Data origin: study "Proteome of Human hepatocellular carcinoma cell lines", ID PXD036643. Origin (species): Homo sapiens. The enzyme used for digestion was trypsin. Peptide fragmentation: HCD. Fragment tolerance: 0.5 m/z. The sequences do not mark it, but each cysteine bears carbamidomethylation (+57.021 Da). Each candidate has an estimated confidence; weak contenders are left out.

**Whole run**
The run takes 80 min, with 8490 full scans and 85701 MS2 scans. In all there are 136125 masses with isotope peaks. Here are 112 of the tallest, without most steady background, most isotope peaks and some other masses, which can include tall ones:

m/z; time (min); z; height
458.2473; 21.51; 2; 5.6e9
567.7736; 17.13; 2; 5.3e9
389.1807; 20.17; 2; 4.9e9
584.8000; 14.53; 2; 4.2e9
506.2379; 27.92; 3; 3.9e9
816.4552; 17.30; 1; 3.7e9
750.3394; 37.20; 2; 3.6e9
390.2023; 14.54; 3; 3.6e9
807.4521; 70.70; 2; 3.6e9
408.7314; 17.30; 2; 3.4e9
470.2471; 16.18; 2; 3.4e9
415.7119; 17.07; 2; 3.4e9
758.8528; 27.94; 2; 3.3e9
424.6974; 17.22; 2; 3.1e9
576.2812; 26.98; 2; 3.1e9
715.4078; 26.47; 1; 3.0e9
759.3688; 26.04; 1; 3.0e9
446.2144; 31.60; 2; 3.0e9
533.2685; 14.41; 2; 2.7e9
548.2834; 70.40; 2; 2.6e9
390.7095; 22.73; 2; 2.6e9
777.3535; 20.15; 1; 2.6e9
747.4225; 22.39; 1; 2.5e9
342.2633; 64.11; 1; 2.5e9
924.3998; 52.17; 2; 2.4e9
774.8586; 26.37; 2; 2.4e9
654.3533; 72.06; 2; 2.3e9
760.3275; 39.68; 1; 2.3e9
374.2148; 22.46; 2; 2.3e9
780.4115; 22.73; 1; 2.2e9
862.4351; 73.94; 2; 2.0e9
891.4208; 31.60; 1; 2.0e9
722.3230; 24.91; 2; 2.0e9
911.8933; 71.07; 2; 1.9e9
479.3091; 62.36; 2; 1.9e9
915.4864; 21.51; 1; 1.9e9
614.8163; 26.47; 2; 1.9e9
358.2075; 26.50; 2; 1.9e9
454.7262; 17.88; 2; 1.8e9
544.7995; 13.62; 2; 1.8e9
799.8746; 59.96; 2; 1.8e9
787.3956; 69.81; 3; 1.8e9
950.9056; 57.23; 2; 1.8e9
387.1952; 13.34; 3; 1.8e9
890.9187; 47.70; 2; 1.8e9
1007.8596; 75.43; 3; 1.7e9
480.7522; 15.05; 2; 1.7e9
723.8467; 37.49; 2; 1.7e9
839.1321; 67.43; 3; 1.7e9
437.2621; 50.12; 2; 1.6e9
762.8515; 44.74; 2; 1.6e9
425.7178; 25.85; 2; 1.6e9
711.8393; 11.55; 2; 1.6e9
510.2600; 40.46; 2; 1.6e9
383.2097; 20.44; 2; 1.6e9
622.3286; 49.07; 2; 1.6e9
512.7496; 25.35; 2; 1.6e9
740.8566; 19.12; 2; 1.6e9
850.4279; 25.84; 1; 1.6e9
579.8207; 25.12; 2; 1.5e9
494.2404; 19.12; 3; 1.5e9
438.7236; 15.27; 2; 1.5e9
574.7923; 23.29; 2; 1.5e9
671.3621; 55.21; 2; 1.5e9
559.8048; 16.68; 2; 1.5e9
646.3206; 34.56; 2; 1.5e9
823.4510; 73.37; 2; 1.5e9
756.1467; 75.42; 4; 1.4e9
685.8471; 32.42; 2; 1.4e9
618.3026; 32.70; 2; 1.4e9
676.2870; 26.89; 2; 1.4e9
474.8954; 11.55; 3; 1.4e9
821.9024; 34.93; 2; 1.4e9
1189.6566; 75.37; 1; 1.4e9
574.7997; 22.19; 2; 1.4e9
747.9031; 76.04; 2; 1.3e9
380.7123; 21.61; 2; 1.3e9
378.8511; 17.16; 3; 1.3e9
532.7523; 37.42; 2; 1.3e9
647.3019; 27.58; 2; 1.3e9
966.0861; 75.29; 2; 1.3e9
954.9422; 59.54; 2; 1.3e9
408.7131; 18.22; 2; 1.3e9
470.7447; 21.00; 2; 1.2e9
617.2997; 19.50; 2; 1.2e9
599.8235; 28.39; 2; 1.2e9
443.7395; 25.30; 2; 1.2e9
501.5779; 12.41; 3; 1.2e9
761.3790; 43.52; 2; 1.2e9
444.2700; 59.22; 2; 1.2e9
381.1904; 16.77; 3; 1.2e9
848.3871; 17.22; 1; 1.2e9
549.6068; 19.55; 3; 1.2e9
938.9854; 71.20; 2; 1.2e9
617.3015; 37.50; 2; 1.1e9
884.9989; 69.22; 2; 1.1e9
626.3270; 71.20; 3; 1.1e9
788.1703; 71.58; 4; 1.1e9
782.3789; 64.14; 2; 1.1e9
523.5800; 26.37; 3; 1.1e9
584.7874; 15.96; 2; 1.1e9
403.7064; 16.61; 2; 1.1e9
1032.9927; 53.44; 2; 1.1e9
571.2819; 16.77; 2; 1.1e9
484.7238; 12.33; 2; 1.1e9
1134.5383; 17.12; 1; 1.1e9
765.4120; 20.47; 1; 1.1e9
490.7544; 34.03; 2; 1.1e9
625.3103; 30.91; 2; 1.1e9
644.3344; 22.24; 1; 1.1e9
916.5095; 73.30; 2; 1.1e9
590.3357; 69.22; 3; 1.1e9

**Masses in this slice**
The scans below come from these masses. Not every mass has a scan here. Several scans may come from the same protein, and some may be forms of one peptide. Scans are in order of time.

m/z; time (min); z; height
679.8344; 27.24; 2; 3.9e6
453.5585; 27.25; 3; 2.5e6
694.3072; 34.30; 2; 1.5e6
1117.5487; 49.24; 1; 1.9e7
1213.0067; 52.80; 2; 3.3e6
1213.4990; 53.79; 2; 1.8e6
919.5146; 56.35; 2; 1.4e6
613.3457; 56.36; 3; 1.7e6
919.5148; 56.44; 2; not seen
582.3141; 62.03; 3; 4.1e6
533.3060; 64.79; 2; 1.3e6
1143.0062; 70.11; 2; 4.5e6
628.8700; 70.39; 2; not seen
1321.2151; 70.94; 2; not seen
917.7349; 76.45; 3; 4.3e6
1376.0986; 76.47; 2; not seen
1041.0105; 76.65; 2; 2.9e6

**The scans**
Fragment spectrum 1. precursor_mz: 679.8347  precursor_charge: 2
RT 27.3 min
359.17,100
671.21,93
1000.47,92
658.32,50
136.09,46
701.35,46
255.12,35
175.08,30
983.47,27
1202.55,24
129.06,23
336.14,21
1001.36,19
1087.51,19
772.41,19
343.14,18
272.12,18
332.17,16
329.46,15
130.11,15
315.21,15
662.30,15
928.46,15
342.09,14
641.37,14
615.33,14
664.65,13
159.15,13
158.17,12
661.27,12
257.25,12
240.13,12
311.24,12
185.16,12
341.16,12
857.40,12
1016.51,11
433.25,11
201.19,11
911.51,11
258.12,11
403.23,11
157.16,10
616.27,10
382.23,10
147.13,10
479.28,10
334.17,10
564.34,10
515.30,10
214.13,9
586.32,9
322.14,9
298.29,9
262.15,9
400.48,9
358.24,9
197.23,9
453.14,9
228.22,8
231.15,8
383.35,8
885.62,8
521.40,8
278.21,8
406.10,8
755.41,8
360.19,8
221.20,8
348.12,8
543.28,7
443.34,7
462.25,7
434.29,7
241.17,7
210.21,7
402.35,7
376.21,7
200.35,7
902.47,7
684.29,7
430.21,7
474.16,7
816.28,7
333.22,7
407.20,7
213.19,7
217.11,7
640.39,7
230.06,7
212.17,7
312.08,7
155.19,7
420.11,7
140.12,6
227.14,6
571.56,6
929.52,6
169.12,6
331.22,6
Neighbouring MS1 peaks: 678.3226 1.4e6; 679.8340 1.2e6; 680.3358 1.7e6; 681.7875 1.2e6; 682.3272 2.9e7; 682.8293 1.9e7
ID: RGESLDNLDSPR, 99%
Source protein: LIM domain only protein 7 (LMO7, Q8WWI1)
Matched peaks:
175.08	y1
272.12	y2
359.17	y3
474.16	y4
701.35	y6
816.28	y7
1016.51	y9
1202.55	y11
214.13	b2
343.14	b3
430.21	b4
543.28	b5
658.32	b6
772.41	b7
1000.47	b9
1087.51	b10
157.16	y1-H2O
255.12	y2-NH3
341.16	y3-H2O
684.29	y6-NH3
640.39	b6-H2O
641.37	b6-NH3
755.41	b7-NH3
983.47	b9-NH3
129.06	a1
315.21	a3
515.30	a5
857.40	a8
671.21	prec-H2O^2
360.19	y3 isotope
1001.36	b9 isotope

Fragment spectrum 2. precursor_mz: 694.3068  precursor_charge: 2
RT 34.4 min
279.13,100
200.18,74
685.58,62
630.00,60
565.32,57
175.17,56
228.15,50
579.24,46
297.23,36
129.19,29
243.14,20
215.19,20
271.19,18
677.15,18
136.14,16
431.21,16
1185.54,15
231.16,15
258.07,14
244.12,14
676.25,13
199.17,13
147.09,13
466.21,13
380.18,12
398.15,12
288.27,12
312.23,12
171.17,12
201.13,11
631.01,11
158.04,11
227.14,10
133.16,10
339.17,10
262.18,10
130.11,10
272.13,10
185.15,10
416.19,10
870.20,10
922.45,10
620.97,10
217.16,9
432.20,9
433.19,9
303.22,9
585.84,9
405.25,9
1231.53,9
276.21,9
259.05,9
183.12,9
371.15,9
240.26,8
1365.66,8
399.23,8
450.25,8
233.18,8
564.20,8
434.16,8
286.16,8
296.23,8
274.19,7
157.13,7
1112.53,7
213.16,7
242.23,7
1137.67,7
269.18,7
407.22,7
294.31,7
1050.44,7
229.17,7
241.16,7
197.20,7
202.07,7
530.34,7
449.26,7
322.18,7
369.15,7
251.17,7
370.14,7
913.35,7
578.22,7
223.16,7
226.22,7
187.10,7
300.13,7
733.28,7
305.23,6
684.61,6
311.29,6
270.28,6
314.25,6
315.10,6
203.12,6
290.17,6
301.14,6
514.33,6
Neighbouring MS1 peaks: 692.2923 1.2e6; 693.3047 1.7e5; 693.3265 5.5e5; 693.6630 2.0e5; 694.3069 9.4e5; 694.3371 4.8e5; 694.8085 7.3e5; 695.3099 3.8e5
ID: TEEASSGFLPGDR plus a sodium ion in place of a proton (+21.982 Da), site not determined, 90%
Source protein: LIM domain only protein 7 (LMO7, Q8WWI1)
Matched peaks:
175.17	y1
312.23	y2
369.15	y3
466.21	y4
579.24	y5
231.16	b2
431.21	b4
922.45	b9
157.13	y1-H2O
158.04	y1-NH3
449.26	y4-NH3
213.16	b2-H2O
1185.54	a12
685.58	prec-H2O^2

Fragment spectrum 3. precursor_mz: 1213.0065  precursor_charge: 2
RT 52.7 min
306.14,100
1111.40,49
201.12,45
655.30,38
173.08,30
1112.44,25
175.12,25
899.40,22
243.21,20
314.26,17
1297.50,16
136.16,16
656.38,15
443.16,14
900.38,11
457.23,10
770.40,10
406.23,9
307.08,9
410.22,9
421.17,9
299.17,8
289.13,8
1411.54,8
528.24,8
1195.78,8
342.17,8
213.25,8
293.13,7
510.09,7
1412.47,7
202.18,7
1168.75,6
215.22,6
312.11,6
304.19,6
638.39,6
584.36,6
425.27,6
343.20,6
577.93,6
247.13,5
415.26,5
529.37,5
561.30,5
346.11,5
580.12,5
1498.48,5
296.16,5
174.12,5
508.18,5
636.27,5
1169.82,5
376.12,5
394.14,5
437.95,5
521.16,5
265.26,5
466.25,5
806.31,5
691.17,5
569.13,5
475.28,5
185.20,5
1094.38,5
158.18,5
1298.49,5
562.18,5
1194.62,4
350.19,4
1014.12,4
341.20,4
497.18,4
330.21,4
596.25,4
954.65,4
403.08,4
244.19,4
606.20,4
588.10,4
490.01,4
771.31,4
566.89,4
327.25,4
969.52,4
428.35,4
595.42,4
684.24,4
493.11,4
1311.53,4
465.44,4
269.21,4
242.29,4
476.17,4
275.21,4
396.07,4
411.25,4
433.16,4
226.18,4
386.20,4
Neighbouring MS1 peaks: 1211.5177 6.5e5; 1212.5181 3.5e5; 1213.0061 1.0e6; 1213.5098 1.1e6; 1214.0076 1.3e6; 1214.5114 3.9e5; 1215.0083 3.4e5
ID: TVIEYYSASNGEPDEDAYDMR, 99%
Source protein: N-alpha-acetyltransferase 20 (NAA20, P61599)
Matched peaks:
175.12	y1
306.14	y2
421.17	y3
584.36	y4
655.30	y5
770.40	y6
899.40	y7
1111.40	y9
1297.50	y11
1411.54	y12
1498.48	y13
201.12	b2
314.26	b3
443.16	b4
158.18	y1-NH3
289.13	y2-NH3
403.08	y3-H2O
1094.38	y9-NH3
296.16	b3-H2O
425.27	b4-H2O
173.08	a2
415.26	a4
136.16	immonium Y
656.38	y5 isotope
771.31	y6 isotope
900.38	y7 isotope
1112.44	y9 isotope
1298.49	y11 isotope
1412.47	y12 isotope

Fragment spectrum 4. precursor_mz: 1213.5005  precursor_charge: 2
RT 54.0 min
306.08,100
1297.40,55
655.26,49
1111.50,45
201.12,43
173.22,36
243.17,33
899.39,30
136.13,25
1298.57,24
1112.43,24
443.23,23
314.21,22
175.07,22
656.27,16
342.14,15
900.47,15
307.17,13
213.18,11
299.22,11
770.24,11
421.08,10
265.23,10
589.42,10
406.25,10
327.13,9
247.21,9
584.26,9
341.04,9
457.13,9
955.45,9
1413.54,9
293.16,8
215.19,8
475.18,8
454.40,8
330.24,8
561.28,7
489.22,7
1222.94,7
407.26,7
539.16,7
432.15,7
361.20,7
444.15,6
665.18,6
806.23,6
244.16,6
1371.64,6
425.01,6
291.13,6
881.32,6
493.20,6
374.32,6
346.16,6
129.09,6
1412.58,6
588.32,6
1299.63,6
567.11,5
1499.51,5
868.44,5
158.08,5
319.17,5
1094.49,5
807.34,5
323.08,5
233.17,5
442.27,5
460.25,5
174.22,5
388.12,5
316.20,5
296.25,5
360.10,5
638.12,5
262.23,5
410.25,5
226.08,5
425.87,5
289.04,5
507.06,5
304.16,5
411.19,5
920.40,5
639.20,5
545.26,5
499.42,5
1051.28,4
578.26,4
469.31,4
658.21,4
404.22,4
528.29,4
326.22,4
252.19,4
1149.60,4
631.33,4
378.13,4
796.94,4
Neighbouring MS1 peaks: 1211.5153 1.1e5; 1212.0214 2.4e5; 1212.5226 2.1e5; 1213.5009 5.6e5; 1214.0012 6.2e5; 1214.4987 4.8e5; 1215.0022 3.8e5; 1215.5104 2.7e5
Relative to scan 3, the neutral mass is about 0.99 Da heavier. Shared peaks include that scan's y1, y2, y3, y4, y5, y6, y9 and y11.
ID: TVIEYYSASN(deam)GEPDEDAYDMR, 90%
Source protein: N-alpha-acetyltransferase 20 (NAA20, P61599)
Matched peaks:
175.07	y1
306.08	y2
421.08	y3
584.26	y4
655.26	y5
770.24	y6
1111.50	y9
1297.40	y11
1499.51	y13
201.12	b2
314.21	b3
443.23	b4
158.08	y1-NH3
289.04	y2-NH3
404.22	y3-NH3
567.11	y4-NH3
881.32	y7-H2O
296.25	b3-H2O
588.32	b5-H2O
173.22	a2
578.26	a5
899.39	y7 or a8
136.13	immonium Y
444.15	b4 isotope
656.27	y5 isotope
1298.57	y11 isotope

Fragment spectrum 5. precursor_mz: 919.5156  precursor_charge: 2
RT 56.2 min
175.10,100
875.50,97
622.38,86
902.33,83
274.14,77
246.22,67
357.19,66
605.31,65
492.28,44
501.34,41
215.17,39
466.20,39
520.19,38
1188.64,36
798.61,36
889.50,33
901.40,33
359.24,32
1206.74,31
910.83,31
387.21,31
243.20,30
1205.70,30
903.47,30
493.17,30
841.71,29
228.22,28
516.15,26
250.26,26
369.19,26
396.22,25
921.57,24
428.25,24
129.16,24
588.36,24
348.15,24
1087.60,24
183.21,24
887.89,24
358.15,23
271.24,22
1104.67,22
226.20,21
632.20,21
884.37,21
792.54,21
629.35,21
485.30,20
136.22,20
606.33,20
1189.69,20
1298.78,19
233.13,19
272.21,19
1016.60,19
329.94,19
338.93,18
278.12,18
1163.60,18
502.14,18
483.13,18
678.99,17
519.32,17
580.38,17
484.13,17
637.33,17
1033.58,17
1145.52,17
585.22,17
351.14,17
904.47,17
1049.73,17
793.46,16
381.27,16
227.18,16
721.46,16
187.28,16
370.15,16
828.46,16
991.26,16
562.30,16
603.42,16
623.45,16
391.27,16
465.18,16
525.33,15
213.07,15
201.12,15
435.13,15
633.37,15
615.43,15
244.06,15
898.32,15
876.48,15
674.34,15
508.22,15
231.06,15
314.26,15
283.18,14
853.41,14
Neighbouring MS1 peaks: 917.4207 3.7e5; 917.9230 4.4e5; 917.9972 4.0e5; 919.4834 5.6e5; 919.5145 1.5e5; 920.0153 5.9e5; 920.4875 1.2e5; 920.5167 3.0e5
ID: LENYITALQAVPPRPR, 99%
Source protein: Amyloid-beta precursor protein (APP, P05067)
Matched peaks:
175.10	y1
272.21	y2
428.25	y3
525.33	y4
622.38	y5
721.46	y6
792.54	y7
1033.58	y9
1104.67	y10
1205.70	y11
603.42	y11^2
798.61	y14^2
243.20	b2
357.19	b3
520.19	b4
633.37	b5
1016.60	y9-NH3
1087.60	y10-NH3
215.17	a2
492.28	a4
605.31	a5 or y5-NH3
910.83	prec-H2O^2
136.22	immonium Y
358.15	b3 isotope
623.45	y5 isotope

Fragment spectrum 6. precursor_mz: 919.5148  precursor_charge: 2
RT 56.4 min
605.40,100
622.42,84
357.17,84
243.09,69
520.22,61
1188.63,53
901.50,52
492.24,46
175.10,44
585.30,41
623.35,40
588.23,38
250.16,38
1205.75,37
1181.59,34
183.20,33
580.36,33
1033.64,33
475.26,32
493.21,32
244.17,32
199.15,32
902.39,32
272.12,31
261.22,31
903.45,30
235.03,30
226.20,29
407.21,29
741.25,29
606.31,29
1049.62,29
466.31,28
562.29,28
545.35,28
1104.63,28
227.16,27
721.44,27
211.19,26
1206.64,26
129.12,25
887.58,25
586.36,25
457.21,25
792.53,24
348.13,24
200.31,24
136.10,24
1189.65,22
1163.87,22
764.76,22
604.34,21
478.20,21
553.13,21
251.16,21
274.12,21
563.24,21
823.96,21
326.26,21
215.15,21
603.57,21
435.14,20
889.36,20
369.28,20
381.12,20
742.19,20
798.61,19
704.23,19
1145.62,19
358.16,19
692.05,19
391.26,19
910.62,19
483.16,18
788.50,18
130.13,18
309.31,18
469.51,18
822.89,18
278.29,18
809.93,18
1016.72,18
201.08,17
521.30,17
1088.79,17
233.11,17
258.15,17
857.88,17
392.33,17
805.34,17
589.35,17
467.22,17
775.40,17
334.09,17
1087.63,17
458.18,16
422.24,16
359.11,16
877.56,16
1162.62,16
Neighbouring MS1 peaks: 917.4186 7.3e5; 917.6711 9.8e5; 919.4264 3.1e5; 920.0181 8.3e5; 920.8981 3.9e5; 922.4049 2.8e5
Same precursor as scan 5 and at about the same time. Recurring here: scan 5's y5, y6, y7, y9, y10, y11, y11^2 and y14^2.
ID: LENYITALQAVPPRPR, 99%
Source protein: Amyloid-beta precursor protein (APP, P05067)
Matched peaks:
175.10	y1
272.12	y2
622.42	y5
721.44	y6
792.53	y7
1033.64	y9
1104.63	y10
1205.75	y11
603.57	y11^2
798.61	y14^2
243.09	b2
357.17	b3
520.22	b4
805.34	b7
604.34	y5-H2O
775.40	y7-NH3
1087.63	y10-NH3
901.50	b8-NH3
215.15	a2
492.24	a4
910.62	prec-H2O^2
136.10	immonium Y
358.16	b3 isotope
521.30	b4 isotope
623.35	y5 isotope
902.39	b8-NH3 isotope
1206.64	y11 isotope

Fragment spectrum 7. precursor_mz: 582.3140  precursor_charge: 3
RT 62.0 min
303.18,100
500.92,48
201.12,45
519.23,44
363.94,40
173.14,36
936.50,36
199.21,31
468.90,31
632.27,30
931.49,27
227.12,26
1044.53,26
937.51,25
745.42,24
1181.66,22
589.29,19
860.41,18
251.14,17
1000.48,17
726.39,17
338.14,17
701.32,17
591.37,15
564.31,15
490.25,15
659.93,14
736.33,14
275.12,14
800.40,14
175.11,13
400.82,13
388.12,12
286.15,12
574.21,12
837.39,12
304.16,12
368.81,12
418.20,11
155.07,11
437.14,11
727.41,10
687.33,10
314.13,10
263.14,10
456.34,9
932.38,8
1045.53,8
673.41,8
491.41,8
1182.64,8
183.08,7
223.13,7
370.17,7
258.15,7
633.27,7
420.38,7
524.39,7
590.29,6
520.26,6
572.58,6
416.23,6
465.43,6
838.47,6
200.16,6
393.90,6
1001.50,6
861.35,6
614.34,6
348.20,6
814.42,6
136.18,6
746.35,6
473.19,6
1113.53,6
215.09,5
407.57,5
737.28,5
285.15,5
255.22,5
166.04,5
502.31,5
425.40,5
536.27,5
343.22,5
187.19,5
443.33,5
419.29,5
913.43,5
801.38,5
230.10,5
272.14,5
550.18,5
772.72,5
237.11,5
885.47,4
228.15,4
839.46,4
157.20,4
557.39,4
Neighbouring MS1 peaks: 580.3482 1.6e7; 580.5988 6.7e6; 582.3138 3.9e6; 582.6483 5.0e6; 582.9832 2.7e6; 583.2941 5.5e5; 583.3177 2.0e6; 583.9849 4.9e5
ID: AEIIHHLADLLTDQR, 99%
Source protein: Delta-1-pyrroline-5-carboxylate synthase (ALDH18A1, P54886)
Matched peaks:
175.11	y1
303.18	y2
418.20	y3
519.23	y4
632.27	y5
745.42	y6
860.41	y7
931.49	y8
1044.53	y9
1181.66	y10
591.37	y10^2
659.93	y11^2
837.39	y14^2
201.12	b2
314.13	b3
564.31	b5
701.32	b6
814.42	b7
885.47	b8
1000.48	b9
500.92	b9^2
1113.53	b10
557.39	b10^2
285.15	y2-H2O
913.43	y8-H2O
183.08	b2-H2O
173.14	a2
536.27	a5
673.41	a6
286.15	a3 or y2-NH3
520.26	y4 isotope
633.27	y5 isotope
746.35	y6 isotope
861.35	y7 isotope
932.38	y8 isotope
1001.50	b9 isotope
1045.53	y9 isotope
1182.64	y10 isotope

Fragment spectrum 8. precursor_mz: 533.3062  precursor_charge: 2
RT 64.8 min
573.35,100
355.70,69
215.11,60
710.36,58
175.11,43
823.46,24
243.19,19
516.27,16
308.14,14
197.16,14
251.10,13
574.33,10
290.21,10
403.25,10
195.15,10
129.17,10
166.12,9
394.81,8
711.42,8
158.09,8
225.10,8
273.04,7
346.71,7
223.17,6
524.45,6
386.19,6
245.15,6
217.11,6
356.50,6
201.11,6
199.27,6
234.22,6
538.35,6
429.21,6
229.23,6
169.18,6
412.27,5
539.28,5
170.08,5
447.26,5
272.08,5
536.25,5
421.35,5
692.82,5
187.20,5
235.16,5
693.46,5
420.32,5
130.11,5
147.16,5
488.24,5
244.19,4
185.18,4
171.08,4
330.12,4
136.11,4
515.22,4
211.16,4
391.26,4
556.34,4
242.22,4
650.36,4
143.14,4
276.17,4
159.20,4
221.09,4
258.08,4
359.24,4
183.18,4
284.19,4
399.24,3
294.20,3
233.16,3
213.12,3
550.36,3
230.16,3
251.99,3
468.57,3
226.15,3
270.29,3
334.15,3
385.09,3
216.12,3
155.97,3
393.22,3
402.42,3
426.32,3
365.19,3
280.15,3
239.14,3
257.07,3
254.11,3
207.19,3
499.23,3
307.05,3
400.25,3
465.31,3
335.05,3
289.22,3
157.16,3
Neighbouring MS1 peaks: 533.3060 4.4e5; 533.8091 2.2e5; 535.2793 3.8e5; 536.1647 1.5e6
ID: EIIHGLLDR, 99%
Source protein: Phenylalanine--tRNA ligase beta subunit (FARSB, Q9NSD9)
Matched peaks:
175.11	y1
290.21	y2
403.25	y3
516.27	y4
573.35	y5
710.36	y6
355.70	y6^2
823.46	y7
243.19	b2
550.36	b5
158.09	y1-NH3
386.19	y3-NH3
556.34	y5-NH3
225.10	b2-H2O
215.11	a2
574.33	y5 isotope
711.42	y6 isotope

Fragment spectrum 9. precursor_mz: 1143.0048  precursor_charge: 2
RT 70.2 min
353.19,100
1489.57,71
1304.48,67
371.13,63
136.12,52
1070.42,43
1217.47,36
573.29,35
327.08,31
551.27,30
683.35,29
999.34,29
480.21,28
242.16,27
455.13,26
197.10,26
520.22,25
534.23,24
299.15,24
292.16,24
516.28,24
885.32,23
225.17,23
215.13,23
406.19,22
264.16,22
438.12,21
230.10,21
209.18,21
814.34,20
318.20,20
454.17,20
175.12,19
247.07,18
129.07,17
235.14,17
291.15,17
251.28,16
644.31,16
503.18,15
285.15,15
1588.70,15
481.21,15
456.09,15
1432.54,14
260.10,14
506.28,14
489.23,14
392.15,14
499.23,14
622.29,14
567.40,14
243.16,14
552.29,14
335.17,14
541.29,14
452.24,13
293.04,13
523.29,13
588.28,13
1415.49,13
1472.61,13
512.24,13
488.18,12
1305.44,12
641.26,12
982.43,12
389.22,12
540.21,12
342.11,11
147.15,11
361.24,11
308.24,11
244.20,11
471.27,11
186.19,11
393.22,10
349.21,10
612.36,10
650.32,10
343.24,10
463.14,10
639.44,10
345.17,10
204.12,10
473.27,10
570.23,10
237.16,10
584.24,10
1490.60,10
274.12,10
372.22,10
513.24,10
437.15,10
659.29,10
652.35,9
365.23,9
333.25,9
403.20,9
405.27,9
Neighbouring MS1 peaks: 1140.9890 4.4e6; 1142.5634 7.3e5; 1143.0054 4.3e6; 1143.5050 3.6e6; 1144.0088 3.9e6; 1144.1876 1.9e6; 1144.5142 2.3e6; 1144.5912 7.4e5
ID: ELQYYVGQSFANAMYNACR, 99%
Source protein: NPC intracellular cholesterol transporter 1 (NPC1, O15118)
Matched peaks:
175.12	y1
335.17	y2
406.19	y3
520.22	y4
683.35	y5
814.34	y6
885.32	y7
999.34	y8
1070.42	y9
1217.47	y10
1304.48	y11
1432.54	y12
1489.57	y13
1588.70	y14
371.13	b3
534.23	b4
503.18	y4-NH3
1415.49	y12-NH3
225.17	b2-H2O
353.19	b3-H2O
516.28	b4-H2O
215.13	a2
506.28	a4
136.12	immonium Y
372.22	b3 isotope
1305.44	y11 isotope
1490.60	y13 isotope

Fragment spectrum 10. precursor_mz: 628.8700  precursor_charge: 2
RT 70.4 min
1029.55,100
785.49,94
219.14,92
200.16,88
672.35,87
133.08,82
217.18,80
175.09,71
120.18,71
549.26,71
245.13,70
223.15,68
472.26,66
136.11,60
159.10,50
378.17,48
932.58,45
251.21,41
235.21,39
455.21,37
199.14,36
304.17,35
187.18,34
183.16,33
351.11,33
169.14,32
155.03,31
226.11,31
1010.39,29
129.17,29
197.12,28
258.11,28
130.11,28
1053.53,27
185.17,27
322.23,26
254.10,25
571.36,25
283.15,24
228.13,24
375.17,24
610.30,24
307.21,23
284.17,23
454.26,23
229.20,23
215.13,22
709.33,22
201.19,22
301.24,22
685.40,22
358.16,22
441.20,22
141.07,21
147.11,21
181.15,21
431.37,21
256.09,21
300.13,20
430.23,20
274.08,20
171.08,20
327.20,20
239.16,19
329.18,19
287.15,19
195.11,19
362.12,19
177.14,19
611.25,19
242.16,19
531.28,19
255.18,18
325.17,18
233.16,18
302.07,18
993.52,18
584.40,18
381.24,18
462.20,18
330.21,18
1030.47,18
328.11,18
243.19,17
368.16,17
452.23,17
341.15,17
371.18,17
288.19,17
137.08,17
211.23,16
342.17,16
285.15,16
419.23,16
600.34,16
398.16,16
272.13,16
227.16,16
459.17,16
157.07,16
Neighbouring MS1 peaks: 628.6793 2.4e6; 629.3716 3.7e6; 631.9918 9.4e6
ID: NIPFITVPLSR, 99%
Source protein: Delta-1-pyrroline-5-carboxylate synthase (ALDH18A1, P54886)
Matched peaks:
175.09	y1
375.17	y3
571.36	y5
672.35	y6
785.49	y7
932.58	y8
1029.55	y9
228.13	b2
325.17	b3
157.07	y1-H2O
358.16	y3-NH3
307.21	b3-H2O
200.16	a2
454.26	b4-H2O or y4-H2O
455.21	b4-NH3 or y4-NH3
472.26	y4 or b4
120.18	immonium F
1030.47	y9 isotope

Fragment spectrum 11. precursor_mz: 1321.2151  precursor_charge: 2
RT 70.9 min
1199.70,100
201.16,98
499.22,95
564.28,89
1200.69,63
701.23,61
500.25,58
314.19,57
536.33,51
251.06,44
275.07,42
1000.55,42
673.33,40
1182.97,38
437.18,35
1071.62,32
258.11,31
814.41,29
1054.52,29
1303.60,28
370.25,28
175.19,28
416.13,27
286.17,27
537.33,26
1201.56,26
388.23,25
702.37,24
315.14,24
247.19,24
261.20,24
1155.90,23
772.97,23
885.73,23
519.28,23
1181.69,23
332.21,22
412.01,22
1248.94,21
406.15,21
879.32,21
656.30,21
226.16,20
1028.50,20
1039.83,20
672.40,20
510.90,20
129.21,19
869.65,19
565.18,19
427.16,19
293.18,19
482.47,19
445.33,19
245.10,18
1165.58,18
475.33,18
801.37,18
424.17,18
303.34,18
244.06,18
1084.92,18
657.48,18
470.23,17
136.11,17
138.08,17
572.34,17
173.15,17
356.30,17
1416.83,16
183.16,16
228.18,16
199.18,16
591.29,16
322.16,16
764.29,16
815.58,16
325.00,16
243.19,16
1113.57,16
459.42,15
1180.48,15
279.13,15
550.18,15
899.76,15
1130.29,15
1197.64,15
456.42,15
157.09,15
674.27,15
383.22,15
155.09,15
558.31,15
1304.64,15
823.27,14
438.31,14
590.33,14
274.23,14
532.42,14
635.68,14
Against scan 7, the neutral mass is about 896.50 Da heavier. Recurring here: scan 7's b2, b3, b5, b6, b7, b9 and b10. Moved by the same mass: scan 7's y1 to 1071.62 (y9 here), y2 to 1199.70 (y10 here).
ID: AEIIHHLADLLTDQRDEILLANK, 99%
Source protein: Delta-1-pyrroline-5-carboxylate synthase (ALDH18A1, P54886)
Matched peaks:
261.20	y2
332.21	y3
445.33	y4
558.31	y5
1071.62	y9
1199.70	y10
201.16	b2
314.19	b3
427.16	b4
564.28	b5
701.23	b6
814.41	b7
1000.55	b9
1113.57	b10
243.19	y2-H2O
1181.69	y10-H2O
183.16	b2-H2O
173.15	a2
286.17	a3
536.33	a5
565.18	b5 isotope
702.37	b6 isotope
815.58	b7 isotope
1200.69	y10 isotope

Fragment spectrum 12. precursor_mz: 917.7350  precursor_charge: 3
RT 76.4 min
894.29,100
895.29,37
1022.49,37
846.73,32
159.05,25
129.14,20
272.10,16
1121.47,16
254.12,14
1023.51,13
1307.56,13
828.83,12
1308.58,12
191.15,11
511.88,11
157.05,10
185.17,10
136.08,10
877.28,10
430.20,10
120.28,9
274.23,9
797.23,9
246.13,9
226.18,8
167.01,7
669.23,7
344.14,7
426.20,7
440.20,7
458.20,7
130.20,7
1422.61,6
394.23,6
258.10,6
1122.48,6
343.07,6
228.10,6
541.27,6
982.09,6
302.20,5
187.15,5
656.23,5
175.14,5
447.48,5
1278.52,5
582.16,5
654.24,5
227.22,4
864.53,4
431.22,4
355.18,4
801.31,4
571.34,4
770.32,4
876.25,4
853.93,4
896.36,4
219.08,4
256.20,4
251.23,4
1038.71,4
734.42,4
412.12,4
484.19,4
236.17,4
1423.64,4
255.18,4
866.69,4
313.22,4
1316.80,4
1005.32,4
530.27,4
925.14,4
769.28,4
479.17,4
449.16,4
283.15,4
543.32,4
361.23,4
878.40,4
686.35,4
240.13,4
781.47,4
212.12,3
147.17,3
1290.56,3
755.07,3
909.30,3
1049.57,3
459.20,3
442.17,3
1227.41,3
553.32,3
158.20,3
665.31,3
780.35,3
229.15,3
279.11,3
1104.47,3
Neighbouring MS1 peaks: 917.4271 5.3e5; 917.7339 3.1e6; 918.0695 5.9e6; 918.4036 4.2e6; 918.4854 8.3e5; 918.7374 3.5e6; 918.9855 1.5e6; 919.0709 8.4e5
ID: FAPSSWIDDYFDWVKPQSSCCR, 99%
Source protein: NPC intracellular cholesterol transporter 1 (NPC1, O15118)
Matched peaks:
175.14	y1
582.16	y4
669.23	y5
797.23	y6
894.29	y7
1022.49	y8
511.88	y8^2
1121.47	y9
1307.56	y10
1422.61	y11
219.08	b2
665.31	b11^2
157.05	y1-H2O
877.28	y7-NH3
1104.47	y9-NH3
1290.56	y10-NH3
191.15	a2
136.08	immonium Y
159.05	immonium W
878.40	y7-NH3 isotope
895.29	y7 isotope
1023.51	y8 isotope
1308.58	y10 isotope
1423.64	y11 isotope

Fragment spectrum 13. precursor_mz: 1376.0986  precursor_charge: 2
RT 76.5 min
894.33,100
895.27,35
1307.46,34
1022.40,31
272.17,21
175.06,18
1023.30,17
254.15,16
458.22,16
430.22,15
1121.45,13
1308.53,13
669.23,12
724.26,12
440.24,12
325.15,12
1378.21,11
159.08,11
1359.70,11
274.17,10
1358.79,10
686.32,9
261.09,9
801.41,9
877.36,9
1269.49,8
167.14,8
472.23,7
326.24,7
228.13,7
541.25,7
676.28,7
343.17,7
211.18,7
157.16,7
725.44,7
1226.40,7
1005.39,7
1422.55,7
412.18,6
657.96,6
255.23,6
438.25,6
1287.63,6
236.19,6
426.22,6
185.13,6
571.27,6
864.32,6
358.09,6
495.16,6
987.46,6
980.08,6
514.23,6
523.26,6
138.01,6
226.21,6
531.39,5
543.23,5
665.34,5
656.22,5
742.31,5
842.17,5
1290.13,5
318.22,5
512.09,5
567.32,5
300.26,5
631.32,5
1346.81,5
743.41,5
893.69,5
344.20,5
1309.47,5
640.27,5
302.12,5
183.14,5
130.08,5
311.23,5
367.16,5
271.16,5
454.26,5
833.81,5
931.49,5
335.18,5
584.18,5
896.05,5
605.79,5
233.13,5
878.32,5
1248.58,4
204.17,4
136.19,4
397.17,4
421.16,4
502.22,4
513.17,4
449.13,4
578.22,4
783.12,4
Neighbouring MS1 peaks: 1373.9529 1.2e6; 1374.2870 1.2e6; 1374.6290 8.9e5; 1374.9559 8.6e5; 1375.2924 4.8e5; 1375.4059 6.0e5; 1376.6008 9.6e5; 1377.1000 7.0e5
The same neutral mass as scan 12, at another charge and at about the same time. The peaks in common include that scan's y1, y5, y7, y8, y9, y10 and y11.
ID: FAPSSWIDDYFDWVKPQSSCCR, 90%
Source protein: NPC intracellular cholesterol transporter 1 (NPC1, O15118)
Matched peaks:
175.06	y1
335.18	y2
495.16	y3
669.23	y5
894.33	y7
1022.40	y8
1121.45	y9
1307.46	y10
1422.55	y11
676.28	b6
157.16	y1-H2O
877.36	y7-NH3
1005.39	y8-NH3
472.23	b5-H2O
159.08	immonium W
878.32	y7-NH3 isotope
895.27	y7 isotope
1023.30	y8 isotope
1308.53	y10 isotope

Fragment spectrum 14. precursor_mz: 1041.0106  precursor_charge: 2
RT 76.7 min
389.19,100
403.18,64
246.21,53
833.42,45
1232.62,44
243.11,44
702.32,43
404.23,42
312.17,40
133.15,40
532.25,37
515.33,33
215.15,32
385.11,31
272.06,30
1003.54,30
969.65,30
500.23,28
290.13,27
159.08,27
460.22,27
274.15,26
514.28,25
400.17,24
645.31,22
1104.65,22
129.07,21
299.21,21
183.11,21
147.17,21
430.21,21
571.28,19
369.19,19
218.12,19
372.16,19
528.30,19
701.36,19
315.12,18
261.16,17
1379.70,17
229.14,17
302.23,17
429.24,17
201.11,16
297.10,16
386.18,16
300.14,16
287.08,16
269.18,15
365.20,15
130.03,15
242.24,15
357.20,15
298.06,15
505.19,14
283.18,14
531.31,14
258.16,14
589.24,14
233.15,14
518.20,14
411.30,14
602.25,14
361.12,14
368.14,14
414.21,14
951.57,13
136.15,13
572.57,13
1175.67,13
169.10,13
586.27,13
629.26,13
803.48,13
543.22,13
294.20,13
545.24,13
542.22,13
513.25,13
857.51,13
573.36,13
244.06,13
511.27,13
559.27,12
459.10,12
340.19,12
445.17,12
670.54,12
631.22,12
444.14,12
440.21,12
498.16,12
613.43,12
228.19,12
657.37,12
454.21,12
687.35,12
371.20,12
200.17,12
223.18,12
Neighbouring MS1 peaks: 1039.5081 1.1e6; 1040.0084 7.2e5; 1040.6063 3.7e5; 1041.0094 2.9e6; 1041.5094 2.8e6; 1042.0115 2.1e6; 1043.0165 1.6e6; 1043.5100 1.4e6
ID: LECLDAFGATGIMGLQWAK, 99%
Source protein: tRNA (guanine(27)-N(2))-dimethyltransferase (TRMT1L, Q7Z2T5)
Matched peaks:
147.17	y1
218.12	y2
404.23	y3
532.25	y4
645.31	y5
833.42	y7
1003.54	y9
1104.65	y10
1175.67	y11
1232.62	y12
1379.70	y13
243.11	b2
403.18	b3
631.22	b5
129.07	y1-H2O
200.17	y2-H2O
201.11	y2-NH3
514.28	y4-H2O
385.11	b3-H2O
498.16	b4-H2O
215.15	a2
702.32	b6 or y6
159.08	immonium W

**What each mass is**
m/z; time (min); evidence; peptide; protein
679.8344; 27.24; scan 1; RGESLDNLDSPR; LMO7
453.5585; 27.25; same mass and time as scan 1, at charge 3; RGESLDNLDSPR; LMO7
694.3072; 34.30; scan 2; TEEASSGFLPGDR with a sodium ion in place of a proton (+21.982 Da); the site is not settled; LMO7
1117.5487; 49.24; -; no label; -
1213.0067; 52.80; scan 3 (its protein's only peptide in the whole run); TVIEYYSASNGEPDEDAYDMR; NAA20 (rests on one peptide)
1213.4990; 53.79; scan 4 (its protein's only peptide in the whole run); TVIEYYSASN(deam)GEPDEDAYDMR; NAA20 (rests on one peptide)
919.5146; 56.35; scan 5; LENYITALQAVPPRPR; APP
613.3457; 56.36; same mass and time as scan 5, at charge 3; LENYITALQAVPPRPR; APP
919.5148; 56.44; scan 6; LENYITALQAVPPRPR; APP
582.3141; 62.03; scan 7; AEIIHHLADLLTDQR; ALDH18A1
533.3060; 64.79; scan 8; EIIHGLLDR; FARSB
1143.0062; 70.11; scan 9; ELQYYVGQSFANAMYNACR; NPC1
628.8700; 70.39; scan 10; NIPFITVPLSR; ALDH18A1
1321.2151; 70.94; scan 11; AEIIHHLADLLTDQRDEILLANK; ALDH18A1
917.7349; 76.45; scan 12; FAPSSWIDDYFDWVKPQSSCCR; NPC1
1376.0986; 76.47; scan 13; FAPSSWIDDYFDWVKPQSSCCR; NPC1
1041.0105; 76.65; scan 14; LECLDAFGATGIMGLQWAK; TRMT1L

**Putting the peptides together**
- Scans 1 and 2: 2 peptides of LIM domain only protein 7 (LMO7, Q8WWI1). These scans cover residues 1406-1418 and 1507-1518 of its 1683 residues.
- Scans 7, 10 and 11: 3 peptides of Delta-1-pyrroline-5-carboxylate synthase (ALDH18A1, P54886). These scans cover residues 45-55 and 386-408 of its 795 residues.
- Scans 9, 12 and 13: 2 peptides of NPC intracellular cholesterol transporter 1 (NPC1, O15118). These scans cover residues 143-161 and 937-958 of its 1278 residues.